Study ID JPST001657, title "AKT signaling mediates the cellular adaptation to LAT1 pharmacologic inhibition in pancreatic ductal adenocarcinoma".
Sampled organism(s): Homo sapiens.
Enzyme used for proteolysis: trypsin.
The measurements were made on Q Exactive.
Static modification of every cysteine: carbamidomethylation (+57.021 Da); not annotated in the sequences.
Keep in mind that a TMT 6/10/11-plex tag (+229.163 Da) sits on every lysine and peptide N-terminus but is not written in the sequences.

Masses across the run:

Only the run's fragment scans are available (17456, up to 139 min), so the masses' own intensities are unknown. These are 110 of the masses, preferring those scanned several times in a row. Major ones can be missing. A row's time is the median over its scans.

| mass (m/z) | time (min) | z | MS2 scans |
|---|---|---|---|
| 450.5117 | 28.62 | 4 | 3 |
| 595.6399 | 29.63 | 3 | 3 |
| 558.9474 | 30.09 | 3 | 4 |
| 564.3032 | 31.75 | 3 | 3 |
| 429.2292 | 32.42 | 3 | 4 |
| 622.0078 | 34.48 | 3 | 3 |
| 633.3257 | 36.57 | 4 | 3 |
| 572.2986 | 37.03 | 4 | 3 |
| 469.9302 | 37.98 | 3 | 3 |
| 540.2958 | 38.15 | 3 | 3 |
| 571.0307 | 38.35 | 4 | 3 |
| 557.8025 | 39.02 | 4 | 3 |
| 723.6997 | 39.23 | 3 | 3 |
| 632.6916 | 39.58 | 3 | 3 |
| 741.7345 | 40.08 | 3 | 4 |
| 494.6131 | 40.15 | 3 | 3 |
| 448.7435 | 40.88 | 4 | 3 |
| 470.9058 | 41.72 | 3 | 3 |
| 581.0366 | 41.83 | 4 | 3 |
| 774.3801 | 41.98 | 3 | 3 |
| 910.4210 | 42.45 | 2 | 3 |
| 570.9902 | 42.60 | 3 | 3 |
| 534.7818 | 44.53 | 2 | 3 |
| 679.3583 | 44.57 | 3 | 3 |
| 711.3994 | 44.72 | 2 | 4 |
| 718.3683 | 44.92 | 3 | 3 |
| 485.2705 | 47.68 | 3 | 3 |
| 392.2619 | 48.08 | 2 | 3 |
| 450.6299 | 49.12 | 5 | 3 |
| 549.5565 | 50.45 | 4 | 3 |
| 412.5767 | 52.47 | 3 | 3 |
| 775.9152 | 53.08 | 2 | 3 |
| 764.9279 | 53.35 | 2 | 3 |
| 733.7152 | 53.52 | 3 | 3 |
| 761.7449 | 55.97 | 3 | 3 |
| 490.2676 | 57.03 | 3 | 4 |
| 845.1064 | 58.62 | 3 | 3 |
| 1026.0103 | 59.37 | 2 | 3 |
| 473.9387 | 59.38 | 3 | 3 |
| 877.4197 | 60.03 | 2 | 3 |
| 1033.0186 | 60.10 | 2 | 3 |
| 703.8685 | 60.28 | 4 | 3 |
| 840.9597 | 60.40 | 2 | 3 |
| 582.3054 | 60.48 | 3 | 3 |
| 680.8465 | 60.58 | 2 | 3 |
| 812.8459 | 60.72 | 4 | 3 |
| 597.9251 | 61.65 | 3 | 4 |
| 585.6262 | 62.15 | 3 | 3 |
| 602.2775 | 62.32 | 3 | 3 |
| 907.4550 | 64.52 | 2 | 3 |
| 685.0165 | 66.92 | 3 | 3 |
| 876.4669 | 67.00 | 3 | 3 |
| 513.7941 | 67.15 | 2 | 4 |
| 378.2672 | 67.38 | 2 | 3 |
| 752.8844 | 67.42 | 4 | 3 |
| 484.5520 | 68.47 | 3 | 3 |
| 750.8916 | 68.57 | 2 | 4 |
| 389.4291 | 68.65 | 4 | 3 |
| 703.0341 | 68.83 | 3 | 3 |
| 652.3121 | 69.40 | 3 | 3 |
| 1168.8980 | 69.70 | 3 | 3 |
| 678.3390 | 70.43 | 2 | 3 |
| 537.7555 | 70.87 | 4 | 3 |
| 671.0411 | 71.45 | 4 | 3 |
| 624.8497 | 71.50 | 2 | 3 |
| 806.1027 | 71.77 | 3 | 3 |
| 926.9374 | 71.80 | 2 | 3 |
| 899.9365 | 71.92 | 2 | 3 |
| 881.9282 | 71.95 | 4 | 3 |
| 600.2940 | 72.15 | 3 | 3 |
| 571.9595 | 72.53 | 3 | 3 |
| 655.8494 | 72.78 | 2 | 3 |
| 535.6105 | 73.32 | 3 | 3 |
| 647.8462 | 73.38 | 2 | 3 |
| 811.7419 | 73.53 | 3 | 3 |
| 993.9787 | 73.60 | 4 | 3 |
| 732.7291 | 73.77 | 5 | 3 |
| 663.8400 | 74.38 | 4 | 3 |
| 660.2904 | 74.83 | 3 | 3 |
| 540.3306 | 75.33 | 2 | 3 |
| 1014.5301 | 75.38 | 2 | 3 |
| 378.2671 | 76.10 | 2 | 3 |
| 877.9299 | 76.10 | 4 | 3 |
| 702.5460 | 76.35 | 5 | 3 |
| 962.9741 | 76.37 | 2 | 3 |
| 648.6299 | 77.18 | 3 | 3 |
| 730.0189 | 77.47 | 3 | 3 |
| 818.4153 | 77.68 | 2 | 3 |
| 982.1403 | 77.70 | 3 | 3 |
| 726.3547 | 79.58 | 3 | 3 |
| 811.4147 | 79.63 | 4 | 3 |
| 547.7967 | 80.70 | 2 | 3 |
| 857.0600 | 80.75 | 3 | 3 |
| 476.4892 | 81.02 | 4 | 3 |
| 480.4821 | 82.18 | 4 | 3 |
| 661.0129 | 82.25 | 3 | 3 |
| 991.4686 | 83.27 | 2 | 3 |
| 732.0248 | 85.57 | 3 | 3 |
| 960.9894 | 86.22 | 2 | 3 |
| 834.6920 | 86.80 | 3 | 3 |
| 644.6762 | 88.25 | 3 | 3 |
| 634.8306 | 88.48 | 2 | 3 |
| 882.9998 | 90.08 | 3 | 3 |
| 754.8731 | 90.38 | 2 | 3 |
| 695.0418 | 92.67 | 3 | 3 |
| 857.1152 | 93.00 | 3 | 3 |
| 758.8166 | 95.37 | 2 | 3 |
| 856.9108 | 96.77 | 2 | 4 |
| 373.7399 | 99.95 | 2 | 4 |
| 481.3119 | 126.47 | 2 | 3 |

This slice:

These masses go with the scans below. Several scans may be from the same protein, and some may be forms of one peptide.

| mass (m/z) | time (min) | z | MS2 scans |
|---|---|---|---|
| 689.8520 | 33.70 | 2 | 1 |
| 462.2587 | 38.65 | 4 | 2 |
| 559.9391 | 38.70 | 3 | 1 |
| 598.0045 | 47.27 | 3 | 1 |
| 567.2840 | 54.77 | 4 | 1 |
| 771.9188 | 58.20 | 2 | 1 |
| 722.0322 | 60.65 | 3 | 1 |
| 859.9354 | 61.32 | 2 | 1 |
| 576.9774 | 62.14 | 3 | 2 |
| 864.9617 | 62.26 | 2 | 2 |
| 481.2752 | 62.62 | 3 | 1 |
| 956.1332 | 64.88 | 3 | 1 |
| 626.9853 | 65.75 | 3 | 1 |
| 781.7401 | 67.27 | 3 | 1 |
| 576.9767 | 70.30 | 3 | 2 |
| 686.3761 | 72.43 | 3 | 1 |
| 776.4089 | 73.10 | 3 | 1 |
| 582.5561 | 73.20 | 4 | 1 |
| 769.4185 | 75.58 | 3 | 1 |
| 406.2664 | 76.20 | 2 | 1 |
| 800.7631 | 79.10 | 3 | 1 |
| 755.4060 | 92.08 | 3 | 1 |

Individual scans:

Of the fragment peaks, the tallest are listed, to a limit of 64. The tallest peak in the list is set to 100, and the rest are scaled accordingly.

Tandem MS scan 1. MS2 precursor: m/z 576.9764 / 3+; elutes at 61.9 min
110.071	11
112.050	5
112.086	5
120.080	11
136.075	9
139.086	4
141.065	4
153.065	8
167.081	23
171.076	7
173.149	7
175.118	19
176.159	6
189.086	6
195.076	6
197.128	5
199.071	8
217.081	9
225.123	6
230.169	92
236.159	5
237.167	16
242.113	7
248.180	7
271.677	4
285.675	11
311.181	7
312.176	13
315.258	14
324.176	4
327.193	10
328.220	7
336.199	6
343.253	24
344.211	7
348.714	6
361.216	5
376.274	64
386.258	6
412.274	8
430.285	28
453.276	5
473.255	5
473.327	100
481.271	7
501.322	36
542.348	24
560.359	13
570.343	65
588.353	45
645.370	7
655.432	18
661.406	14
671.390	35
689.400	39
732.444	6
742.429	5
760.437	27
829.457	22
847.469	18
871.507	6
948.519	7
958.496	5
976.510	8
Candidate: LSASTASELS(+79.97)PK (very high, 99%)
Protein: MAP7 domain-containing protein 1 (MAP7D1, Q3KQU3)
Assignments:
110.071	11	?
112.050	5	?
112.086	5	?
120.080	11	?
136.075	9	?
139.086	4	?
141.065	4	?
153.065	8	?
167.081	23	?
171.076	7	int. ST-H2O
173.149	7	?
175.118	19	?
176.159	6	?
189.086	6	int. ST
195.076	6	?
197.128	5	?
199.071	8	int. SE-H2O
217.081	9	int. SE
225.123	6	?
230.169	92	intact tag
236.159	5	?
237.167	16	y2++
242.113	7	?
248.180	7	?
271.677	4	y3-H3PO4++
285.675	11	?
311.181	7	?
312.176	13	?
315.258	14	a1+
324.176	4	?
327.193	10	?
328.220	7	y4-H3PO4++
336.199	6	?
343.253	24	b1+
344.211	7	?
348.714	6	?
361.216	5	?
376.274	64	y1+
386.258	6	?
412.274	8	b2-H2O+
430.285	28	b2+
453.276	5	?
473.255	5	?
473.327	100	y2+
481.271	7	?
501.322	36	b3+
542.348	24	y3-H3PO4+
560.359	13	a4+
570.343	65	b4-H2O+
588.353	45	b4+
645.370	7	?
655.432	18	y4-H3PO4+
661.406	14	a5+
671.390	35	b5-H2O+
689.400	39	b5+
732.444	6	a6+
742.429	5	b6-H2O+
760.437	27	b6+
829.457	22	b7-H2O+
847.469	18	b7+
871.507	6	y6-H3PO4+
948.519	7	a8+
958.496	5	b8-H2O+
976.510	8	b8+

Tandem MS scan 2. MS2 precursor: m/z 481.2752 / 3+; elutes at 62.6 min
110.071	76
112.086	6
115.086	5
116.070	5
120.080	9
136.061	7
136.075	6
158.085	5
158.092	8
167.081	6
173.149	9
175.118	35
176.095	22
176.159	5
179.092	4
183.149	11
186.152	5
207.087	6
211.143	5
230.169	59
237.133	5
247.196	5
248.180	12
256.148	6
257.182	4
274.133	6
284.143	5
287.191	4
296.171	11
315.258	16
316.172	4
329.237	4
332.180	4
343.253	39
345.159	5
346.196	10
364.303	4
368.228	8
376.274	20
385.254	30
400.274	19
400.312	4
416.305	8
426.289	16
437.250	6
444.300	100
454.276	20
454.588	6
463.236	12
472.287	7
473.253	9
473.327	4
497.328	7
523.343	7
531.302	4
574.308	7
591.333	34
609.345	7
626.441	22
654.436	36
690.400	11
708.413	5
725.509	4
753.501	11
Candidate: LTPIVHS(+79.97)PLR (very high, 99%)
Protein: Apoptosis-stimulating of p53 protein 1 (PPP1R13B, Q96KQ4)
Assignments:
110.071	76	imm H
112.086	6	imm R-NH3
115.086	5	?
116.070	5	?
120.080	9	?
136.061	7	?
136.075	6	?
158.085	5	?
158.092	8	y1-NH3+
167.081	6	?
173.149	9	?
175.118	35	y1+
176.095	22	?
176.159	5	?
179.092	4	?
183.149	11	int. PI-CO
186.152	5	?
207.087	6	?
211.143	5	int. PI
230.169	59	intact tag
237.133	5	int. VH
247.196	5	?
248.180	12	?
256.148	6	?
257.182	4	?
274.133	6	?
284.143	5	?
287.191	4	?
296.171	11	y5-H3PO4++
315.258	16	a1+
316.172	4	?
329.237	4	?
332.180	4	?
343.253	39	b1+
345.159	5	y5++
346.196	10	?
364.303	4	?
368.228	8	y3-NH3+
376.274	20	?
385.254	30	y3+
400.274	19	?
400.312	4	?
416.305	8	a2+
426.289	16	b2-H2O+
437.250	6	?
444.300	100	b2+
454.276	20	y4-H3PO4+
454.588	6	?
463.236	12	?
472.287	7	?
473.253	9	?
473.327	4	?
497.328	7	?
523.343	7	b3-H2O+
531.302	4	?
574.308	7	?
591.333	34	y5-H3PO4+
609.345	7	?
626.441	22	a4+
654.436	36	b4+
690.400	11	y6-H3PO4+
708.413	5	?
725.509	4	a5+
753.501	11	b5+

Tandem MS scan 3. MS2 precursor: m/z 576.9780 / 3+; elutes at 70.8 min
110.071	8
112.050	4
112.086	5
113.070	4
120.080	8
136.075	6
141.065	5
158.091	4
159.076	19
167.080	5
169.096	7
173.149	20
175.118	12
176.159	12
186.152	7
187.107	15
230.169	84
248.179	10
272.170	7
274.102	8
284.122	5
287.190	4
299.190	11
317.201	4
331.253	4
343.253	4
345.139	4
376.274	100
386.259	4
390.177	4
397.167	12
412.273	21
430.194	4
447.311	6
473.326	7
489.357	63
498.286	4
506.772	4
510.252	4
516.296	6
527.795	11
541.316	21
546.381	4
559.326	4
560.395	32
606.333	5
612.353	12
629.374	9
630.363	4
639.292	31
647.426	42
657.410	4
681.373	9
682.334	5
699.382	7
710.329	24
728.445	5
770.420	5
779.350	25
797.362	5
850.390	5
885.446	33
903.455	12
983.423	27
Candidate: S(+79.97)IEASADVSALK (very high, 99%)
Protein: Protein AHNAK2 (AHNAK2, Q8IVF2)
Assignments:
110.071	8	?
112.050	4	?
112.086	5	?
113.070	4	?
120.080	8	?
136.075	6	?
141.065	5	int. AS-H2O
158.091	4	?
159.076	19	int. AS
167.080	5	?
169.096	7	int. VS-H2O
173.149	20	?
175.118	12	?
176.159	12	?
186.152	7	?
187.107	15	int. VS
230.169	84	intact tag
248.179	10	?
272.170	7	?
274.102	8	int. SAD
284.122	5	?
287.190	4	?
299.190	11	?
317.201	4	?
331.253	4	?
343.253	4	?
345.139	4	int. ASAD
376.274	100	y1+
386.259	4	?
390.177	4	?
397.167	12	b1+
412.273	21	b2-H3PO4+
430.194	4	?
447.311	6	?
473.326	7	?
489.357	63	y2+
498.286	4	?
506.772	4	?
510.252	4	b2+
516.296	6	?
527.795	11	?
541.316	21	b3-H3PO4+
546.381	4	?
559.326	4	?
560.395	32	y3+
606.333	5	?
612.353	12	b4-H3PO4+
629.374	9	?
630.363	4	?
639.292	31	b3+
647.426	42	y4+
657.410	4	?
681.373	9	?
682.334	5	a4+
699.382	7	b5-H3PO4+
710.329	24	b4+
728.445	5	?
770.420	5	b6-H3PO4+
779.350	25	b5-H2O+
797.362	5	b5+
850.390	5	b6-H2O+
885.446	33	b7-H3PO4+
903.455	12	?
983.423	27	b7+

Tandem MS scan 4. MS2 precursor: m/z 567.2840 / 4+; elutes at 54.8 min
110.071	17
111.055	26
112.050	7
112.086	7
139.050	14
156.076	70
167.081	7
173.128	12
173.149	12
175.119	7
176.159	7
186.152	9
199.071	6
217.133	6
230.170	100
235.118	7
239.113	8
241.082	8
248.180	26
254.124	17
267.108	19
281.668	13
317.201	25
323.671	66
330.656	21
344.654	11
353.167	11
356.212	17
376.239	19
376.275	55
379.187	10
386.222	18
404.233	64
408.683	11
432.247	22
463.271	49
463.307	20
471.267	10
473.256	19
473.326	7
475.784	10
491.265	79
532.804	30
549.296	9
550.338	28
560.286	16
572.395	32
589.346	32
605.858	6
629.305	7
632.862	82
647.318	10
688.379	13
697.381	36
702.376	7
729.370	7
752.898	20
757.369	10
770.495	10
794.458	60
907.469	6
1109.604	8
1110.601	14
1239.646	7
Candidate: SSSS(+79.97)SQESLNRPFSSK (low, 55%) or SSSSS(+79.97)QESLNRPFSSK (very low, 35%) or SSS(+79.97)SSQESLNRPFSSK (very low, 5%)
Too few site-determining ions to place the modification firmly.
Protein: CLIP-associating protein 2 (CLASP2, O75122)
Assignments for the leading candidate:
110.071	17	?
111.055	26	?
112.050	7	?
112.086	7	imm R-NH3
139.050	14	?
156.076	70	?
167.081	7	?
173.128	12	?
173.149	12	?
175.119	7	?
176.159	7	?
186.152	9	?
199.071	6	?
217.133	6	?
230.170	100	intact tag
235.118	7	?
239.113	8	?
241.082	8	?
248.180	26	?
254.124	17	?
267.108	19	?
281.668	13	?
317.201	25	b1+
323.671	66	?
330.656	21	?
344.654	11	?
353.167	11	?
356.212	17	?
376.239	19	a2+
376.275	55	y1+
379.187	10	?
386.222	18	b2-H2O+
404.233	64	b2+
408.683	11	?
432.247	22	?
463.271	49	a3+
463.307	20	y2+
471.267	10	int. SLNR
473.256	19	b3-H2O+
473.326	7	?
475.784	10	y6++
491.265	79	b3+
532.804	30	y7++
549.296	9	?
550.338	28	y3+
560.286	16	b4-H3PO4+
572.395	32	?
589.346	32	y8++
605.858	6	?
629.305	7	?
632.862	82	y9++
647.318	10	b5-H3PO4+
688.379	13	y10-H2O++
697.381	36	y10++
702.376	7	?
729.370	7	?
752.898	20	y11-NH3++
757.369	10	?
770.495	10	?
794.458	60	y5+
907.469	6	?
1109.604	8	?
1110.601	14	?
1239.646	7	?

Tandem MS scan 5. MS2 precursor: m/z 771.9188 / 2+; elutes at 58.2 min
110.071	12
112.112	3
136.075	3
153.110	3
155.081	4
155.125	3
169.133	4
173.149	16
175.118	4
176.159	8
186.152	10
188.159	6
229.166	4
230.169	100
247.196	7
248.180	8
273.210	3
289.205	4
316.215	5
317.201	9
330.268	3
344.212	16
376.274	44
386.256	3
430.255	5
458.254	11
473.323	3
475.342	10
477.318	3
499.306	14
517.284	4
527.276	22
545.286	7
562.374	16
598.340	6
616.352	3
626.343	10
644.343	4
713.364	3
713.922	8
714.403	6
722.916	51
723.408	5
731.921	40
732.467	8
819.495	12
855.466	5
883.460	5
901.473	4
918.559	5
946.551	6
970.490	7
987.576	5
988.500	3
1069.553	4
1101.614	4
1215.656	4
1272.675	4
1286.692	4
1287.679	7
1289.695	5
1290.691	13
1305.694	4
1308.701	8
Candidate: NNSVS(+79.97)GLSVK (high, 90%) or NNS(+79.97)VSGLSVK (very low, 5%)
Too few site-determining ions to place the modification firmly.
Protein: Probable ATP-dependent RNA helicase DDX20 (DDX20, Q9UHI6)
Assignments for the leading candidate:
110.071	12	?
112.112	3	?
136.075	3	?
153.110	3	?
155.081	4	?
155.125	3	?
169.133	4	?
173.149	16	?
175.118	4	?
176.159	8	?
186.152	10	?
188.159	6	?
229.166	4	?
230.169	100	intact tag
247.196	7	?
248.180	8	?
273.210	3	?
289.205	4	?
316.215	5	a1+
317.201	9	?
330.268	3	?
344.212	16	b1+
376.274	44	y1+
386.256	3	?
430.255	5	a2+
458.254	11	b2+
473.323	3	?
475.342	10	y2+
477.318	3	?
499.306	14	?
517.284	4	?
527.276	22	b3-H2O+
545.286	7	b3+
562.374	16	y3+
598.340	6	?
616.352	3	?
626.343	10	b4-H2O+
644.343	4	?
713.364	3	?
713.922	8	?
714.403	6	?
722.916	51	?
723.408	5	?
731.921	40	?
732.467	8	?
819.495	12	?
855.466	5	?
883.460	5	?
901.473	4	?
918.559	5	?
946.551	6	?
970.490	7	?
987.576	5	?
988.500	3	?
1069.553	4	?
1101.614	4	?
1215.656	4	?
1272.675	4	?
1286.692	4	?
1287.679	7	?
1289.695	5	?
1290.691	13	?
1305.694	4	?
1308.701	8	?

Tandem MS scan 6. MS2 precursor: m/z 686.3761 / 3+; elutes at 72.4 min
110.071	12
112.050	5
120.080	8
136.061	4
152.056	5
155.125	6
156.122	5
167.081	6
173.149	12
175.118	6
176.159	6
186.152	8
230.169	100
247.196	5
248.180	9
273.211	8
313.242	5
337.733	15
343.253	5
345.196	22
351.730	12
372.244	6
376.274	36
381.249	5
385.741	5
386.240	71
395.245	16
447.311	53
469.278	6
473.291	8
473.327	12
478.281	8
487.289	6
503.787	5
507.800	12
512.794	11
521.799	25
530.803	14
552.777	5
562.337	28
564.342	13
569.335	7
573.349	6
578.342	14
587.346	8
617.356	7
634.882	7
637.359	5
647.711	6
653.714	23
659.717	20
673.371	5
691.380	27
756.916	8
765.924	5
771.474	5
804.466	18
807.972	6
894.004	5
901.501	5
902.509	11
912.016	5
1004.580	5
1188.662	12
Candidate: DKS(+79.97)PSSLLEDAK (high, 95%)
Protein: Tyrosine-protein kinase ABL2 (ABL2, P42684)
Assignments:
110.071	12	?
112.050	5	?
120.080	8	?
136.061	4	?
152.056	5	?
155.125	6	?
156.122	5	?
167.081	6	?
173.149	12	?
175.118	6	?
176.159	6	?
186.152	8	?
230.169	100	intact tag
247.196	5	?
248.180	9	?
273.211	8	?
313.242	5	?
337.733	15	?
343.253	5	?
345.196	22	b1+
351.730	12	b2++
372.244	6	?
376.274	36	y1+
381.249	5	?
385.741	5	?
386.240	71	b3-H3PO4++
395.245	16	?
447.311	53	y2+
469.278	6	?
473.291	8	?
473.327	12	?
478.281	8	b5-H3PO4++
487.289	6	?
503.787	5	?
507.800	12	?
512.794	11	?
521.799	25	b6-H3PO4++
530.803	14	?
552.777	5	?
562.337	28	y3+
564.342	13	?
569.335	7	?
573.349	6	?
578.342	14	b7-H3PO4++
587.346	8	?
617.356	7	?
634.882	7	b8-H3PO4++
637.359	5	?
647.711	6	?
653.714	23	precursor-H3PO4+++
659.717	20	?
673.371	5	y4-H2O+
691.380	27	y4+
756.916	8	b10-H3PO4++
765.924	5	?
771.474	5	b3-H3PO4+
804.466	18	y5+
807.972	6	y11-H3PO4++
894.004	5	?
901.501	5	?
902.509	11	?
912.016	5	?
1004.580	5	y7+
1188.662	12	y9+

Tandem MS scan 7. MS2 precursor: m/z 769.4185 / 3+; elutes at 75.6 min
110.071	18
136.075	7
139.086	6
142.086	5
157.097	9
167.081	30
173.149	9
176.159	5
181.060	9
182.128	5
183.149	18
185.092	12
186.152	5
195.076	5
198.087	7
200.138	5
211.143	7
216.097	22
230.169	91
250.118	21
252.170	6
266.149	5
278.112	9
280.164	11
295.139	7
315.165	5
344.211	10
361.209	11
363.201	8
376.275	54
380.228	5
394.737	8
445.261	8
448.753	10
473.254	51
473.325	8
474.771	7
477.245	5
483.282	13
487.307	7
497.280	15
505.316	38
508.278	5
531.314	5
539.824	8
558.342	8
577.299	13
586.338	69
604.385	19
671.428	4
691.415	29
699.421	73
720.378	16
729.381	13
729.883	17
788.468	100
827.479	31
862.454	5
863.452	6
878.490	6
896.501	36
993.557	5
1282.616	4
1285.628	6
Candidate: NEIIQS(+79.97)PISQVPSVEK (very high, 99%)
Protein: Zinc finger FYVE domain-containing protein 16 (ZFYVE16, Q7Z3T8)
Assignments:
110.071	18	?
136.075	7	?
139.086	6	?
142.086	5	?
157.097	9	int. PS-CO
167.081	30	int. PS-H2O
173.149	9	?
176.159	5	?
181.060	9	?
182.128	5	?
183.149	18	int. PI-CO
185.092	12	int. PS
186.152	5	?
195.076	5	?
198.087	7	int. SQ-H2O
200.138	5	?
211.143	7	int. PI
216.097	22	int. SQ
230.169	91	intact tag
250.118	21	?
252.170	6	?
266.149	5	?
278.112	9	?
280.164	11	?
295.139	7	?
315.165	5	int. SQV
344.211	10	b1+
361.209	11	?
363.201	8	?
376.275	54	y1+
380.228	5	?
394.737	8	y5++
445.261	8	a2+
448.753	10	?
473.254	51	b2+
473.325	8	?
474.771	7	?
477.245	5	?
483.282	13	?
487.307	7	y2-H2O+
497.280	15	?
505.316	38	y2+
508.278	5	?
531.314	5	?
539.824	8	?
558.342	8	a3+
577.299	13	?
586.338	69	b3+
604.385	19	y3+
671.428	4	a4+
691.415	29	y4+
699.421	73	b4+
720.378	16	?
729.381	13	?
729.883	17	?
788.468	100	y5+
827.479	31	b5+
862.454	5	?
863.452	6	?
878.490	6	?
896.501	36	b6-H3PO4+
993.557	5	b7-H3PO4+
1282.616	4	?
1285.628	6	?

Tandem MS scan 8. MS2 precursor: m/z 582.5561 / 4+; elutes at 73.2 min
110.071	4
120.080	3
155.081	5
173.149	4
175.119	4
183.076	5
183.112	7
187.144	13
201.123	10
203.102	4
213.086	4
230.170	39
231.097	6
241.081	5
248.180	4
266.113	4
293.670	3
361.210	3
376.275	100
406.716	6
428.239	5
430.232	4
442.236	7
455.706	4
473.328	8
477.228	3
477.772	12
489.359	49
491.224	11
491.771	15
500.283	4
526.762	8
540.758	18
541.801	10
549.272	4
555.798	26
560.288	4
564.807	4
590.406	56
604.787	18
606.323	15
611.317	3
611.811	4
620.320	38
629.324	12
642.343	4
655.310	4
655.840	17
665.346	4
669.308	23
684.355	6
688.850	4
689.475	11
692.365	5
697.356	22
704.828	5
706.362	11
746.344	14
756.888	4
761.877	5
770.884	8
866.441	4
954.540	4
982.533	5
Candidate: MS(+79.97)RPEAVQEATEVTLK (very high, 99%)
Protein: Protein AHNAK2 (AHNAK2, Q8IVF2)
Assignments:
110.071	4	?
120.080	3	?
155.081	5	?
173.149	4	?
175.119	4	?
183.076	5	?
183.112	7	int. VT-H2O
187.144	13	?
201.123	10	int. VT
203.102	4	int. TE-CO
213.086	4	int. TE-H2O
230.170	39	intact tag
231.097	6	int. TE
241.081	5	?
248.180	4	?
266.113	4	?
293.670	3	b3-H3PO4++
361.210	3	b1+
376.275	100	y1+
406.716	6	b5-H3PO4++
428.239	5	?
430.232	4	b2-H3PO4+
442.236	7	b6-H3PO4++
455.706	4	b5++
473.328	8	?
477.228	3	?
477.772	12	?
489.359	49	y2+
491.224	11	b6++
491.771	15	b7-H3PO4++
500.283	4	?
526.762	8	?
540.758	18	b7++
541.801	10	?
549.272	4	?
555.798	26	b8-H3PO4++
560.288	4	?
564.807	4	?
590.406	56	y3+
604.787	18	b8++
606.323	15	?
611.317	3	?
611.811	4	?
620.320	38	b9-H3PO4++
629.324	12	?
642.343	4	?
655.310	4	?
655.840	17	b10-H3PO4++
665.346	4	?
669.308	23	b9++
684.355	6	?
688.850	4	?
689.475	11	y4+
692.365	5	?
697.356	22	?
704.828	5	b10++
706.362	11	b11-H3PO4++
746.344	14	b11-H2O++
756.888	4	?
761.877	5	?
770.884	8	b12-H3PO4++
866.441	4	?
954.540	4	?
982.533	5	b7-H3PO4+

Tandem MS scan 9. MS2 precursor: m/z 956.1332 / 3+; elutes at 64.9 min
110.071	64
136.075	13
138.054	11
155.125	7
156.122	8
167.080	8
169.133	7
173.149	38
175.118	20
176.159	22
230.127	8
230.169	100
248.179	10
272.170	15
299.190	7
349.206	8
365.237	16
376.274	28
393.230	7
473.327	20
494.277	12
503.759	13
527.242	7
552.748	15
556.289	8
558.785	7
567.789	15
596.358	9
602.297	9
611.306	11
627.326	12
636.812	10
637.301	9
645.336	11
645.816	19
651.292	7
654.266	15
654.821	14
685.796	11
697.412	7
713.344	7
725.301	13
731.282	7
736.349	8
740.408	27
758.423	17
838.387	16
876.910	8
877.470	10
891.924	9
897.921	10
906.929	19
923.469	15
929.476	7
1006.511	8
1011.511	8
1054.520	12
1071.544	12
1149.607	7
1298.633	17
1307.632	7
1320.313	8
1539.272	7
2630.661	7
Candidate: S(+79.97)QEALHEQSSYILSSAETPARPR (very high, 99%)
Protein: Ubiquitin carboxyl-terminal hydrolase 40 (USP40, Q9NVE5)
Assignments:
110.071	64	imm H
136.075	13	imm Y
138.054	11	?
155.125	7	?
156.122	8	?
167.080	8	?
169.133	7	?
173.149	38	?
175.118	20	y1+
176.159	22	?
230.127	8	?
230.169	100	intact tag
248.179	10	?
272.170	15	y2+
299.190	7	?
349.206	8	y6++
365.237	16	?
376.274	28	?
393.230	7	?
473.327	20	?
494.277	12	?
503.759	13	b7-H3PO4++
527.242	7	?
552.748	15	b7++
556.289	8	b3-H3PO4+
558.785	7	?
567.789	15	b8-H3PO4++
596.358	9	y5+
602.297	9	?
611.306	11	b9-H3PO4++
627.326	12	b4-H3PO4+
636.812	10	?
637.301	9	?
645.336	11	?
645.816	19	?
651.292	7	b9-H2O++
654.266	15	b3+
654.821	14	b10-H3PO4++
685.796	11	?
697.412	7	y6+
713.344	7	?
725.301	13	b4+
731.282	7	?
736.349	8	b11-H3PO4++
740.408	27	b5-H3PO4+
758.423	17	?
838.387	16	b5+
876.910	8	?
877.470	10	b6-H3PO4+
891.924	9	?
897.921	10	?
906.929	19	?
923.469	15	precursor-H3PO4+++
929.476	7	?
1006.511	8	b7-H3PO4+
1011.511	8	?
1054.520	12	y10-NH3+
1071.544	12	y10+
1149.607	7	?
1298.633	17	?
1307.632	7	?
1320.313	8	?
1539.272	7	?
2630.661	7	?

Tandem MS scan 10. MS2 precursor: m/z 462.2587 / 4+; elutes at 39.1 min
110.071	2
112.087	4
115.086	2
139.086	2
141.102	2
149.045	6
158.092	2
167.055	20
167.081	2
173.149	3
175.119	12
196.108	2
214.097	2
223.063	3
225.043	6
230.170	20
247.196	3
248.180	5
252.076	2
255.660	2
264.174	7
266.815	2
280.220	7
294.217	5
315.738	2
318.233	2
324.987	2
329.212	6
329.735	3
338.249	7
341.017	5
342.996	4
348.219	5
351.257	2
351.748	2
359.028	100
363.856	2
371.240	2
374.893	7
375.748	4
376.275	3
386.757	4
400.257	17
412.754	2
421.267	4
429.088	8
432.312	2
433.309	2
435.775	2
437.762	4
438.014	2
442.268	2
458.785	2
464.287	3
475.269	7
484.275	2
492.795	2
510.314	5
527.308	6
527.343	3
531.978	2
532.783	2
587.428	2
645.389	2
Candidate: KPN(+0.98)AGGS(+79.97)PAPVRR (low, 40%)
Protein: MAP7 domain-containing protein 1 (MAP7D1, Q3KQU3), if the peptide is right
Assignments:
110.071	2	?
112.087	4	imm R-NH3
115.086	2	?
139.086	2	?
141.102	2	?
149.045	6	?
158.092	2	y1-NH3+
167.055	20	?
167.081	2	?
173.149	3	?
175.119	12	y1+
196.108	2	?
214.097	2	?
223.063	3	?
225.043	6	?
230.170	20	intact tag
247.196	3	?
248.180	5	?
252.076	2	?
255.660	2	y4-NH3++
264.174	7	y4++
266.815	2	?
280.220	7	?
294.217	5	b1++
315.738	2	?
318.233	2	?
324.987	2	?
329.212	6	?
329.735	3	?
338.249	7	?
341.017	5	?
342.996	4	?
348.219	5	y6++
351.257	2	?
351.748	2	?
359.028	100	?
363.856	2	?
371.240	2	?
374.893	7	?
375.748	4	?
376.275	3	?
386.757	4	?
400.257	17	b3++
412.754	2	?
421.267	4	?
429.088	8	?
432.312	2	?
433.309	2	?
435.775	2	b4++
437.762	4	precursor-H3PO4++++
438.014	2	precursor-H3PO4++++ 13C
442.268	2	?
458.785	2	?
464.287	3	b5++
475.269	7	y10-H3PO4++
484.275	2	?
492.795	2	b6++
510.314	5	y4-NH3+
527.308	6	b7-H3PO4++
527.343	3	y4+
531.978	2	?
532.783	2	y11-H3PO4++
587.428	2	b1+
645.389	2	?

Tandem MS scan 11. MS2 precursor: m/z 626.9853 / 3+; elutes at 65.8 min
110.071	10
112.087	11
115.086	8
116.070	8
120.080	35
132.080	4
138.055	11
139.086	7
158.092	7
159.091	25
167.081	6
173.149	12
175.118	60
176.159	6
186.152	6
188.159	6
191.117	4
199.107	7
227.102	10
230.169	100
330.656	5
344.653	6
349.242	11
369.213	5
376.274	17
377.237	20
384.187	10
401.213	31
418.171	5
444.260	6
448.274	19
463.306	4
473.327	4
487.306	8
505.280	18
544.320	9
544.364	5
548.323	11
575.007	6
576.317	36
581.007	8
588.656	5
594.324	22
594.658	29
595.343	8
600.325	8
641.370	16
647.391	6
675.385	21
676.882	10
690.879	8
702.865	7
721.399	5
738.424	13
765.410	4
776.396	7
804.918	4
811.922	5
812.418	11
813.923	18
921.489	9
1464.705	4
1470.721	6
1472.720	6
Candidate: FAFST(+79.97)EKEPER (low, 50%) or FAFS(+79.97)TEKEPER (low, 45%)
Too few site-determining ions to place the modification firmly.
Protein: Protein AHNAK2 (AHNAK2, Q8IVF2)
Assignments for the leading candidate:
110.071	10	?
112.087	11	imm R-NH3
115.086	8	?
116.070	8	?
120.080	35	imm F
132.080	4	?
138.055	11	?
139.086	7	?
158.092	7	y1-NH3+
159.091	25	?
167.081	6	?
173.149	12	?
175.118	60	y1+
176.159	6	?
186.152	6	?
188.159	6	?
191.117	4	?
199.107	7	?
227.102	10	?
230.169	100	intact tag
330.656	5	?
344.653	6	?
349.242	11	a1+
369.213	5	?
376.274	17	?
377.237	20	b1+
384.187	10	y3-NH3+
401.213	31	y3+
418.171	5	?
444.260	6	y5++
448.274	19	b2+
463.306	4	?
473.327	4	?
487.306	8	?
505.280	18	?
544.320	9	?
544.364	5	?
548.323	11	?
575.007	6	?
576.317	36	?
581.007	8	?
588.656	5	?
594.324	22	precursor-H3PO4+++
594.658	29	precursor-H3PO4+++ 13C
595.343	8	b3+
600.325	8	?
641.370	16	?
647.391	6	?
675.385	21	?
676.882	10	?
690.879	8	b8-H3PO4++
702.865	7	y10-H3PO4++
721.399	5	?
738.424	13	?
765.410	4	b5-H3PO4+
776.396	7	?
804.918	4	?
811.922	5	?
812.418	11	?
813.923	18	?
921.489	9	?
1464.705	4	?
1470.721	6	?
1472.720	6	?

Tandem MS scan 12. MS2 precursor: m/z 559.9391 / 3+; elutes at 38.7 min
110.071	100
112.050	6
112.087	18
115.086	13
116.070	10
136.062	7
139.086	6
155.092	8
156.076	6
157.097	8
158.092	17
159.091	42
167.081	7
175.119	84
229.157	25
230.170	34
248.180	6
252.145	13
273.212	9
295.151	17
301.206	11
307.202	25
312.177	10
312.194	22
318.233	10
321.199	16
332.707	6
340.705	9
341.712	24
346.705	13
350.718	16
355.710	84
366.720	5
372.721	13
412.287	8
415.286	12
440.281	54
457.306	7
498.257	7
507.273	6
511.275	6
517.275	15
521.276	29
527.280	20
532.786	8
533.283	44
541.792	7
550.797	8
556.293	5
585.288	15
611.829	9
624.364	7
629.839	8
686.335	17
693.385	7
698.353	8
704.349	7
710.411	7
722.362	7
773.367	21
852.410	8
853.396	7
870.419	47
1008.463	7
Candidate: ARPSS(+79.97)PSTSWHR (high, 95%)
Protein: MAP7 domain-containing protein 1 (MAP7D1, Q3KQU3)
Assignments:
110.071	100	imm H
112.050	6	?
112.087	18	imm R-NH3
115.086	13	?
116.070	10	?
136.062	7	?
139.086	6	?
155.092	8	?
156.076	6	?
157.097	8	?
158.092	17	y1-NH3+
159.091	42	imm W
167.081	7	?
175.119	84	y1+
229.157	25	b2++
230.170	34	intact tag
248.180	6	?
252.145	13	?
273.212	9	a1+
295.151	17	y2-NH3+
301.206	11	b1+
307.202	25	?
312.177	10	y2+
312.194	22	b4-H2O++
318.233	10	?
321.199	16	b4++
332.707	6	?
340.705	9	?
341.712	24	?
346.705	13	?
350.718	16	?
355.710	84	b5-H3PO4++
366.720	5	?
372.721	13	?
412.287	8	?
415.286	12	?
440.281	54	b2-NH3+
457.306	7	b2+
498.257	7	y3+
507.273	6	?
511.275	6	?
517.275	15	?
521.276	29	?
527.280	20	precursor-H3PO4+++
532.786	8	?
533.283	44	?
541.792	7	b9-H3PO4++
550.797	8	?
556.293	5	?
585.288	15	y4+
611.829	9	?
624.364	7	b4-NH3+
629.839	8	?
686.335	17	y5+
693.385	7	?
698.353	8	?
704.349	7	?
710.411	7	b5-H3PO4+
722.362	7	?
773.367	21	y6+
852.410	8	y7-H2O+
853.396	7	y7-NH3+
870.419	47	y7+
1008.463	7	?

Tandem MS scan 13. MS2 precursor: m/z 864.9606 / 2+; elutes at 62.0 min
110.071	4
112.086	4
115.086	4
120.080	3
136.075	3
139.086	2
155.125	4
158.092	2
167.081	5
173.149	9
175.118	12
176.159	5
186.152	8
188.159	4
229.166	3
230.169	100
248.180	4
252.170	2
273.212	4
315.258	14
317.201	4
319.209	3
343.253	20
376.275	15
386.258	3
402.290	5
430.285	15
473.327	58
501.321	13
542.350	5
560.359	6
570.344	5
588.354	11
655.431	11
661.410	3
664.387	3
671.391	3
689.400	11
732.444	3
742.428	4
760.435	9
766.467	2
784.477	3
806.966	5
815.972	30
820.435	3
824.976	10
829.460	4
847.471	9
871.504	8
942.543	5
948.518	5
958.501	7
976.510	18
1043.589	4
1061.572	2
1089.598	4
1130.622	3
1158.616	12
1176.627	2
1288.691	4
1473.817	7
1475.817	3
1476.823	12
Same neutral mass as scan 1, at another charge and at about the same time. The peaks in common include scan 1's b3+, b4+, b5+, b6+, b7+, b8+, y1+ and y2+.
Candidate: LSASTASELS(+79.97)PK (very high, 99%)
Protein: MAP7 domain-containing protein 1 (MAP7D1, Q3KQU3)
Assignments:
110.071	4	?
112.086	4	?
115.086	4	?
120.080	3	?
136.075	3	?
139.086	2	?
155.125	4	?
158.092	2	?
167.081	5	?
173.149	9	?
175.118	12	?
176.159	5	?
186.152	8	?
188.159	4	?
229.166	3	?
230.169	100	intact tag
248.180	4	?
252.170	2	?
273.212	4	?
315.258	14	a1+
317.201	4	?
319.209	3	?
343.253	20	b1+
376.275	15	y1+
386.258	3	?
402.290	5	a2+
430.285	15	b2+
473.327	58	y2+
501.321	13	b3+
542.350	5	y3-H3PO4+
560.359	6	a4+
570.344	5	b4-H2O+
588.354	11	b4+
655.431	11	y4-H3PO4+
661.410	3	a5+
664.387	3	?
671.391	3	b5-H2O+
689.400	11	b5+
732.444	3	a6+
742.428	4	b6-H2O+
760.435	9	b6+
766.467	2	?
784.477	3	y5-H3PO4+
806.966	5	?
815.972	30	precursor-H3PO4++
820.435	3	?
824.976	10	?
829.460	4	b7-H2O+
847.471	9	b7+
871.504	8	y6-H3PO4+
942.543	5	y7-H3PO4+
948.518	5	a8+
958.501	7	b8-H2O+
976.510	18	b8+
1043.589	4	y8-H3PO4+
1061.572	2	?
1089.598	4	b9+
1130.622	3	y9-H3PO4+
1158.616	12	b10-H3PO4+
1176.627	2	?
1288.691	4	y11-H3PO4+
1473.817	7	?
1475.817	3	?
1476.823	12	?

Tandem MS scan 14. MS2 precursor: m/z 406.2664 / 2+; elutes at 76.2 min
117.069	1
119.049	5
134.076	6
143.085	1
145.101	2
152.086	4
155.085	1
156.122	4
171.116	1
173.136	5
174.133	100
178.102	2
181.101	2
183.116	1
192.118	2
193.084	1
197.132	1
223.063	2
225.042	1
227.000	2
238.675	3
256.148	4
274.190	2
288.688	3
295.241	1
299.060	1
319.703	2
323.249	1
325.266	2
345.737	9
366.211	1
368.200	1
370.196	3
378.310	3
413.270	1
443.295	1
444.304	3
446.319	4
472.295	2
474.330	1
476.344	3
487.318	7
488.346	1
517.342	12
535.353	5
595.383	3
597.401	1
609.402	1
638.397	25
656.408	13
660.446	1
Candidate: no reliable match

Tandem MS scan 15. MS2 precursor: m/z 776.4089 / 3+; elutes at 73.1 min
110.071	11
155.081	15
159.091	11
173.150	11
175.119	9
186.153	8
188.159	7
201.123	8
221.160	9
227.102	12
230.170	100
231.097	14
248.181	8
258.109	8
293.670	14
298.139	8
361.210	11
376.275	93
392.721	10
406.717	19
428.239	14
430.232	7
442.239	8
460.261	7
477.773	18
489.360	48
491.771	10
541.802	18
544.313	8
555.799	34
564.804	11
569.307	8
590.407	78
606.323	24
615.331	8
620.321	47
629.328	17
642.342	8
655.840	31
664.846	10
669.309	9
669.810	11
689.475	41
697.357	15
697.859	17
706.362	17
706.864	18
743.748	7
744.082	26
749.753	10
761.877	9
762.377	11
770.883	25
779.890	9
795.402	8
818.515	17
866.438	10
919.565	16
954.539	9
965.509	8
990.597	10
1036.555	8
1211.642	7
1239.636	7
The same neutral mass as scan 8, in a different charge state and at about the same time. Shared peaks include that scan's b1+, b9++, y1+, y2+, y3+ and y4+.
Candidate: MS(+79.97)RPEAVQEATEVTLK (very high, 99%)
Protein: Protein AHNAK2 (AHNAK2, Q8IVF2)
Assignments:
110.071	11	?
155.081	15	?
159.091	11	?
173.150	11	?
175.119	9	?
186.153	8	?
188.159	7	?
201.123	8	int. VT
221.160	9	?
227.102	12	int. PE
230.170	100	intact tag
231.097	14	int. TE
248.181	8	?
258.109	8	int. QE
293.670	14	b3-H3PO4++
298.139	8	int. PEA
361.210	11	b1+
376.275	93	y1+
392.721	10	?
406.717	19	b5-H3PO4++
428.239	14	?
430.232	7	b2-H3PO4+
442.239	8	b6-H3PO4++
460.261	7	?
477.773	18	?
489.360	48	y2+
491.771	10	b7-H3PO4++
541.802	18	?
544.313	8	?
555.799	34	b8-H3PO4++
564.804	11	?
569.307	8	?
590.407	78	y3+
606.323	24	?
615.331	8	?
620.321	47	b9-H3PO4++
629.328	17	?
642.342	8	?
655.840	31	b10-H3PO4++
664.846	10	?
669.309	9	b9++
669.810	11	b9++ 13C
689.475	41	y4+
697.357	15	?
697.859	17	?
706.362	17	b11-H3PO4++
706.864	18	b11-H3PO4++ 13C
743.748	7	precursor-H3PO4+++
744.082	26	?
749.753	10	?
761.877	9	?
762.377	11	?
770.883	25	b12-H3PO4++
779.890	9	?
795.402	8	?
818.515	17	y5+
866.438	10	?
919.565	16	y6+
954.539	9	?
965.509	8	?
990.597	10	y7+
1036.555	8	?
1211.642	7	?
1239.636	7	b9-H3PO4+

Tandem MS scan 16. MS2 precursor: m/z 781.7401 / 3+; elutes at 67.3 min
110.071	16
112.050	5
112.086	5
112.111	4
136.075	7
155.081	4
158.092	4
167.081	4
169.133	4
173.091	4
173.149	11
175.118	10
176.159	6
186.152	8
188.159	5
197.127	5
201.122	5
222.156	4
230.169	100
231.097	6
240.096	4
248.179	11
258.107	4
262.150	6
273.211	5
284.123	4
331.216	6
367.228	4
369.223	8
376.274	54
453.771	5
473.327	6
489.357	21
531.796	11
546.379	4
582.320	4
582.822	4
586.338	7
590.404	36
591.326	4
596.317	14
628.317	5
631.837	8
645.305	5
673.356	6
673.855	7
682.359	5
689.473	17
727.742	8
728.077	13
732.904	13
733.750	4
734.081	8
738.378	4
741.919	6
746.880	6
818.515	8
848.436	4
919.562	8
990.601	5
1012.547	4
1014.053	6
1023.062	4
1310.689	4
Relative to scan 15, the neutral mass is about 15.99 Da heavier. Shared peaks include that scan's y1+, y2+, y3+, y4+, y5+, y6+ and y7+.
Candidate: M(+15.99)S(+79.97)RPEAVQEATEVTLK (high, 90%)
Protein: Protein AHNAK2 (AHNAK2, Q8IVF2)
Assignments:
110.071	16	?
112.050	5	?
112.086	5	imm R-NH3
112.111	4	?
136.075	7	?
155.081	4	?
158.092	4	?
167.081	4	?
169.133	4	?
173.091	4	?
173.149	11	?
175.118	10	?
176.159	6	?
186.152	8	?
188.159	5	?
197.127	5	?
201.122	5	?
222.156	4	?
230.169	100	intact tag
231.097	6	?
240.096	4	?
248.179	11	?
258.107	4	?
262.150	6	?
273.211	5	?
284.123	4	?
331.216	6	?
367.228	4	?
369.223	8	?
376.274	54	y1+
453.771	5	?
473.327	6	?
489.357	21	y2+
531.796	11	?
546.379	4	?
582.320	4	?
582.822	4	?
586.338	7	?
590.404	36	y3+
591.326	4	?
596.317	14	?
628.317	5	b9-H3PO4++
631.837	8	?
645.305	5	?
673.356	6	?
673.855	7	?
682.359	5	?
689.473	17	y4+
727.742	8	?
728.077	13	?
732.904	13	?
733.750	4	?
734.081	8	?
738.378	4	?
741.919	6	?
746.880	6	?
818.515	8	y5+
848.436	4	?
919.562	8	y6+
990.601	5	y7+
1012.547	4	?
1014.053	6	?
1023.062	4	?
1310.689	4	?

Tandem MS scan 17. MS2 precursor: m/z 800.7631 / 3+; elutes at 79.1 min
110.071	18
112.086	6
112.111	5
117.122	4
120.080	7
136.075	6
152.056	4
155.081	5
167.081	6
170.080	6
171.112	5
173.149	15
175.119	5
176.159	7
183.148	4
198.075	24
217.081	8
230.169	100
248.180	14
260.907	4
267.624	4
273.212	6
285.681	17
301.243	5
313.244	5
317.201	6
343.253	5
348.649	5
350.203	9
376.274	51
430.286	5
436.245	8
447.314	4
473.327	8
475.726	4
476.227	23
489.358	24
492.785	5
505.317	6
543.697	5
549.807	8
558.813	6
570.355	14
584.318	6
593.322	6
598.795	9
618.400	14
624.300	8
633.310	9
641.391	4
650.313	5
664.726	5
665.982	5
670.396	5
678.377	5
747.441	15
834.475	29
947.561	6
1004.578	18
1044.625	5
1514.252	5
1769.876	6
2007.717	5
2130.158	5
Candidate: RTT(+79.97)EATLNSLGISEELK (moderate, 75%) or RT(+79.97)TEATLNSLGISEELK (very low, 25%)
Too few site-determining ions to place the modification firmly.
Protein: Tyrosine-protein kinase receptor UFO (AXL, P30530)
Assignments for the leading candidate:
110.071	18	?
112.086	6	imm R-NH3
112.111	5	?
117.122	4	?
120.080	7	?
136.075	6	?
152.056	4	?
155.081	5	?
167.081	6	?
170.080	6	?
171.112	5	int. LG
173.149	15	?
175.119	5	?
176.159	7	?
183.148	4	?
198.075	24	?
217.081	8	int. SE
230.169	100	intact tag
248.180	14	?
260.907	4	?
267.624	4	?
273.212	6	?
285.681	17	b3-H3PO4++
301.243	5	?
313.244	5	?
317.201	6	?
343.253	5	?
348.649	5	?
350.203	9	b4-H3PO4++
376.274	51	y1+
430.286	5	?
436.245	8	b6-H3PO4++
447.314	4	?
473.327	8	?
475.726	4	?
476.227	23	b6-H2O++
489.358	24	y2+
492.785	5	b7-H3PO4++
505.317	6	?
543.697	5	?
549.807	8	b8-H3PO4++
558.813	6	?
570.355	14	b3-H3PO4+
584.318	6	?
593.322	6	b9-H3PO4++
598.795	9	b8++
618.400	14	y3+
624.300	8	?
633.310	9	b9-H2O++
641.391	4	?
650.313	5	b3-H2O+
664.726	5	?
665.982	5	?
670.396	5	?
678.377	5	b11-H3PO4++
747.441	15	y4+
834.475	29	y5+
947.561	6	y6+
1004.578	18	y7+
1044.625	5	?
1514.252	5	?
1769.876	6	?
2007.717	5	?
2130.158	5	?

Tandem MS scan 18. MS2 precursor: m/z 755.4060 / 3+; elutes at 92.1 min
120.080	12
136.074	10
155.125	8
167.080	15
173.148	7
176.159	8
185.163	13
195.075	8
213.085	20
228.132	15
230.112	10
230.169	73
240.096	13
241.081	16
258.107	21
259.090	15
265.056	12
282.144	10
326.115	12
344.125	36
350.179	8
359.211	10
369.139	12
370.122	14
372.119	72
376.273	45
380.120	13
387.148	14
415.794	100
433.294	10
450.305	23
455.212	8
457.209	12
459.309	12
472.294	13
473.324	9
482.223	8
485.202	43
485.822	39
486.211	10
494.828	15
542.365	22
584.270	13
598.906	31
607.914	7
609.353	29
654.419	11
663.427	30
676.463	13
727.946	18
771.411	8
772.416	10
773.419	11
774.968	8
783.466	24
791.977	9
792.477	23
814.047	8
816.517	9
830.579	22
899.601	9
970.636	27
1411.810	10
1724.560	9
Candidate: EPY(+79.97)QELAFM(+15.99)KPK (very low, 25%)
Protein: Dynein axonemal heavy chain 2 (DNAH2, Q9P225), if the peptide is right
Assignments:
120.080	12	imm F
136.074	10	imm Y
155.125	8	?
167.080	15	?
173.148	7	?
176.159	8	?
185.163	13	?
195.075	8	?
213.085	20	?
228.132	15	?
230.112	10	?
230.169	73	intact tag
240.096	13	?
241.081	16	?
258.107	21	?
259.090	15	?
265.056	12	?
282.144	10	?
326.115	12	?
344.125	36	?
350.179	8	?
359.211	10	b1+
369.139	12	?
370.122	14	?
372.119	72	?
376.273	45	y1+
380.120	13	?
387.148	14	?
415.794	100	y3++
433.294	10	?
450.305	23	?
455.212	8	?
457.209	12	?
459.309	12	?
472.294	13	?
473.324	9	y2+
482.223	8	?
485.202	43	?
485.822	39	?
486.211	10	?
494.828	15	?
542.365	22	?
584.270	13	?
598.906	31	?
607.914	7	?
609.353	29	?
654.419	11	?
663.427	30	?
676.463	13	?
727.946	18	?
771.411	8	?
772.416	10	?
773.419	11	?
774.968	8	?
783.466	24	?
791.977	9	?
792.477	23	?
814.047	8	?
816.517	9	?
830.579	22	y3+
899.601	9	?
970.636	27	?
1411.810	10	?
1724.560	9	?

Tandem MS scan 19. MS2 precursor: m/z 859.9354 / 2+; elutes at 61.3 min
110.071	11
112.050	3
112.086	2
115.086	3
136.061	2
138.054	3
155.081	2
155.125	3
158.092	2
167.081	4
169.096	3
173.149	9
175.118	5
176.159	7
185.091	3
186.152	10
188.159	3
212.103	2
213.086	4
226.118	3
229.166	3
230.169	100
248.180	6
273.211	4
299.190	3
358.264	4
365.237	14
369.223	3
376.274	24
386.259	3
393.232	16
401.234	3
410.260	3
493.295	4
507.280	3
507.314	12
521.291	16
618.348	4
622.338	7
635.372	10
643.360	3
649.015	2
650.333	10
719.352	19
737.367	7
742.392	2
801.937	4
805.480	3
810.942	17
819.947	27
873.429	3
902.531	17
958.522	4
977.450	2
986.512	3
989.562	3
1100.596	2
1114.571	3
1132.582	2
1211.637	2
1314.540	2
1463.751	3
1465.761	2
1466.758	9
Candidate: YQES(+79.97)PGIQMK (very high, 99%)
Protein: Probable ATP-dependent RNA helicase DDX20 (DDX20, Q9UHI6)
Assignments:
110.071	11	?
112.050	3	?
112.086	2	?
115.086	3	?
136.061	2	?
138.054	3	?
155.081	2	?
155.125	3	?
158.092	2	?
167.081	4	?
169.096	3	?
173.149	9	?
175.118	5	?
176.159	7	?
185.091	3	?
186.152	10	?
188.159	3	?
212.103	2	?
213.086	4	?
226.118	3	?
229.166	3	?
230.169	100	intact tag
248.180	6	?
273.211	4	?
299.190	3	?
358.264	4	y1-H2O+
365.237	14	a1+
369.223	3	?
376.274	24	y1+
386.259	3	?
393.232	16	b1+
401.234	3	?
410.260	3	?
493.295	4	a2+
507.280	3	?
507.314	12	y2+
521.291	16	b2+
618.348	4	y3-NH3+
622.338	7	a3+
635.372	10	y3+
643.360	3	?
649.015	2	?
650.333	10	b3+
719.352	19	b4-H3PO4+
737.367	7	?
742.392	2	?
801.937	4	?
805.480	3	y5+
810.942	17	precursor-H3PO4++
819.947	27	?
873.429	3	b6-H3PO4+
902.531	17	y6+
958.522	4	?
977.450	2	?
986.512	3	b7-H3PO4+
989.562	3	?
1100.596	2	y8-H3PO4+
1114.571	3	b8-H3PO4+
1132.582	2	?
1211.637	2	?
1314.540	2	?
1463.751	3	?
1465.761	2	?
1466.758	9	?

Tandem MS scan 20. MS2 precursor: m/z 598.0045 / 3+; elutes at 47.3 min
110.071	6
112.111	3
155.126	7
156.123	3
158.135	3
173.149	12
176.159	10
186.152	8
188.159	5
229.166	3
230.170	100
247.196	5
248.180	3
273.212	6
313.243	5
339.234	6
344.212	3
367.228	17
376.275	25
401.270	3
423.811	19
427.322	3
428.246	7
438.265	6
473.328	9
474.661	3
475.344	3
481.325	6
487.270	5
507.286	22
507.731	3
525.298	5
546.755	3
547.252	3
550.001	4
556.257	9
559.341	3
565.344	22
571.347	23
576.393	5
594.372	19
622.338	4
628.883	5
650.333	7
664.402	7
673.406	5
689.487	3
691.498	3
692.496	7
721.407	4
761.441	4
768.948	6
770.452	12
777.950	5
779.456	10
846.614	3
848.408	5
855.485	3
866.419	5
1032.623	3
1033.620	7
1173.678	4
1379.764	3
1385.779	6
Candidate: HAS(+79.97)PEDIKK (very high, 99%)
Protein: DnaJ homolog subfamily B member 6 (DNAJB6, O75190)
Assignments:
110.071	6	imm H
112.111	3	?
155.126	7	?
156.123	3	?
158.135	3	?
173.149	12	?
176.159	10	?
186.152	8	?
188.159	5	?
229.166	3	?
230.170	100	intact tag
247.196	5	?
248.180	3	?
273.212	6	?
313.243	5	?
339.234	6	a1+
344.212	3	?
367.228	17	b1+
376.275	25	y1+
401.270	3	?
423.811	19	y3++
427.322	3	?
428.246	7	?
438.265	6	b2+
473.328	9	?
474.661	3	?
475.344	3	?
481.325	6	y4++
487.270	5	?
507.286	22	b3-H3PO4+
507.731	3	?
525.298	5	?
546.755	3	?
547.252	3	?
550.001	4	?
556.257	9	?
559.341	3	?
565.344	22	precursor-H3PO4+++
571.347	23	?
576.393	5	?
594.372	19	y6++
622.338	4	?
628.883	5	y7-H3PO4++
650.333	7	?
664.402	7	y8-H3PO4++
673.406	5	?
689.487	3	?
691.498	3	?
692.496	7	?
721.407	4	?
761.441	4	?
768.948	6	?
770.452	12	?
777.950	5	?
779.456	10	?
846.614	3	y3+
848.408	5	b6-H3PO4+
855.485	3	?
866.419	5	?
1032.623	3	?
1033.620	7	?
1173.678	4	?
1379.764	3	?
1385.779	6	?

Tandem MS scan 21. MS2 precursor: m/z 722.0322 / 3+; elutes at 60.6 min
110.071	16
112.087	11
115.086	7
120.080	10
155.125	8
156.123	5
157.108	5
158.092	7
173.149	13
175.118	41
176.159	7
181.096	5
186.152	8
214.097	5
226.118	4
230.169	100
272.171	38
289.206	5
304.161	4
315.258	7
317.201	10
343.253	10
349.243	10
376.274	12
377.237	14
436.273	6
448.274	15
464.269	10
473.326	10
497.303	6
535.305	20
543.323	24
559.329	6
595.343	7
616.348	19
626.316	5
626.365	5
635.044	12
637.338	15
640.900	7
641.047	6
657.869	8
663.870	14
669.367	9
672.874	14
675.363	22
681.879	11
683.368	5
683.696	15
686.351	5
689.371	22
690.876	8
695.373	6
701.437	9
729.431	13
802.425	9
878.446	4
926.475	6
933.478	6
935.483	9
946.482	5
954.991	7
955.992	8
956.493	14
Candidate: FAFS(+79.97)TEKEPERER (low, 50%) or FAFST(+79.97)EKEPERER (very low, 35%)
Too few site-determining ions to place the modification firmly.
Protein: Protein AHNAK2 (AHNAK2, Q8IVF2)
Assignments for the leading candidate:
110.071	16	?
112.087	11	imm R-NH3
115.086	7	?
120.080	10	imm F
155.125	8	?
156.123	5	?
157.108	5	y1-H2O+
158.092	7	y1-NH3+
173.149	13	?
175.118	41	y1+
176.159	7	?
181.096	5	?
186.152	8	?
214.097	5	?
226.118	4	?
230.169	100	intact tag
272.171	38	?
289.206	5	?
304.161	4	y2+
315.258	7	?
317.201	10	?
343.253	10	?
349.243	10	a1+
376.274	12	?
377.237	14	b1+
436.273	6	?
448.274	15	b2+
464.269	10	?
473.326	10	?
497.303	6	?
535.305	20	?
543.323	24	?
559.329	6	?
595.343	7	b3+
616.348	19	?
626.316	5	?
626.365	5	?
635.044	12	?
637.338	15	?
640.900	7	?
641.047	6	?
657.869	8	?
663.870	14	?
669.367	9	?
672.874	14	?
675.363	22	?
681.879	11	?
683.368	5	?
683.696	15	?
686.351	5	y5+
689.371	22	precursor-H3PO4+++
690.876	8	b8-H3PO4++
695.373	6	?
701.437	9	?
729.431	13	?
802.425	9	?
878.446	4	?
926.475	6	?
933.478	6	?
935.483	9	?
946.482	5	?
954.991	7	?
955.992	8	?
956.493	14	?

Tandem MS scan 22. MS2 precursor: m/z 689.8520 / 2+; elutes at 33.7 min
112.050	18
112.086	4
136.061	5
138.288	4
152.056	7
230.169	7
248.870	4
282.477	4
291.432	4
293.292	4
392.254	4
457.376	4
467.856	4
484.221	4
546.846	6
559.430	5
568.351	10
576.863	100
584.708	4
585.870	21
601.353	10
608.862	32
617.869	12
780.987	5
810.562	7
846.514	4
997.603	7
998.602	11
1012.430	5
Candidate: GVFLLSDY(+79.97)R (low, 55%)
Protein: E3 ubiquitin-protein ligase CHFR (CHFR, Q96EP1), if the peptide is right
Assignments:
112.050	18	?
112.086	4	imm R-NH3
136.061	5	?
138.288	4	?
152.056	7	?
230.169	7	intact tag
248.870	4	?
282.477	4	?
291.432	4	?
293.292	4	?
392.254	4	?
457.376	4	?
467.856	4	?
484.221	4	?
546.846	6	?
559.430	5	?
568.351	10	?
576.863	100	?
584.708	4	?
585.870	21	?
601.353	10	?
608.862	32	?
617.869	12	?
780.987	5	?
810.562	7	?
846.514	4	b6+
997.603	7	?
998.602	11	?
1012.430	5	?

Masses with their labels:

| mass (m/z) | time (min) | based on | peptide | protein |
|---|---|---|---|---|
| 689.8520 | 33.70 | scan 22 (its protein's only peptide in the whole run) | GVFLLSDY(+79.97)R (uncertain) | CHFR, if the peptide is right (rests on one peptide) |
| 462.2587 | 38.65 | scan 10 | KPN(+0.98)AGGS(+79.97)PAPVRR (only a guess) | MAP7D1, if the peptide is right |
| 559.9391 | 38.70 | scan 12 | ARPSS(+79.97)PSTSWHR | MAP7D1 |
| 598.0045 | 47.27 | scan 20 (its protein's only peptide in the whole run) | HAS(+79.97)PEDIKK | DNAJB6 (rests on one peptide) |
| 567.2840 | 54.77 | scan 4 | SSSS(+79.97)SQESLNRPFSSK (site uncertain) | CLASP2 |
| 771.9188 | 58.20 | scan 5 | NNSVS(+79.97)GLSVK (site uncertain) | DDX20 |
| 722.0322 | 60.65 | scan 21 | FAFS(+79.97)TEKEPERER (site uncertain) | AHNAK2 |
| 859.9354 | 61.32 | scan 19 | YQES(+79.97)PGIQMK | DDX20 |
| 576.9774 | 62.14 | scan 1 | LSASTASELS(+79.97)PK | MAP7D1 |
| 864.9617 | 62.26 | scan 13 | LSASTASELS(+79.97)PK | MAP7D1 |
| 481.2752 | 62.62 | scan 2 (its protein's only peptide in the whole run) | LTPIVHS(+79.97)PLR | PPP1R13B (rests on one peptide) |
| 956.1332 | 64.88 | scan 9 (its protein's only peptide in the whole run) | S(+79.97)QEALHEQSSYILSSAETPARPR | USP40 (rests on one peptide) |
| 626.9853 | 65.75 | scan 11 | FAFST(+79.97)EKEPER (site uncertain) | AHNAK2 |
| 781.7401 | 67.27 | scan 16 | M(+15.99)S(+79.97)RPEAVQEATEVTLK | AHNAK2 |
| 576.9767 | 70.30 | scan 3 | S(+79.97)IEASADVSALK | AHNAK2 |
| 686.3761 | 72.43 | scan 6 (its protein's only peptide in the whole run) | DKS(+79.97)PSSLLEDAK | ABL2 (rests on one peptide) |
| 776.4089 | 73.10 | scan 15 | MS(+79.97)RPEAVQEATEVTLK | AHNAK2 |
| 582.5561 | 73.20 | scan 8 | MS(+79.97)RPEAVQEATEVTLK | AHNAK2 |
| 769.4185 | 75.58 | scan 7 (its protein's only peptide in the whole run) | NEIIQS(+79.97)PISQVPSVEK | ZFYVE16 (rests on one peptide) |
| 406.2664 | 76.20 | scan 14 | unknown | - |
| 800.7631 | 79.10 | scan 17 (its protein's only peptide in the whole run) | RTT(+79.97)EATLNSLGISEELK (site uncertain) | AXL (rests on one peptide) |
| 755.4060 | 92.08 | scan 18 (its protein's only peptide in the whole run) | EPY(+79.97)QELAFM(+15.99)KPK (only a guess) | DNAH2, if the peptide is right (rests on one peptide) |

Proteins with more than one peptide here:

- Scans 1, 12 and 13: 2 peptides of MAP7 domain-containing protein 1 (MAP7D1, Q3KQU3). These scans cover residues 451-462 and 465-476 of its 841 residues. Scan 10 may belong here too.
- Scans 3, 8, 11, 15, 16 and 21: 4 peptides of Protein AHNAK2 (AHNAK2, Q8IVF2). These scans cover residues 101-116, 494-506 and 2336-2347 of its 5795 residues.
- Scans 5 and 19: 2 peptides of Probable ATP-dependent RNA helicase DDX20 (DDX20, Q9UHI6). These scans cover residues 498-507 and 711-720 of its 824 residues.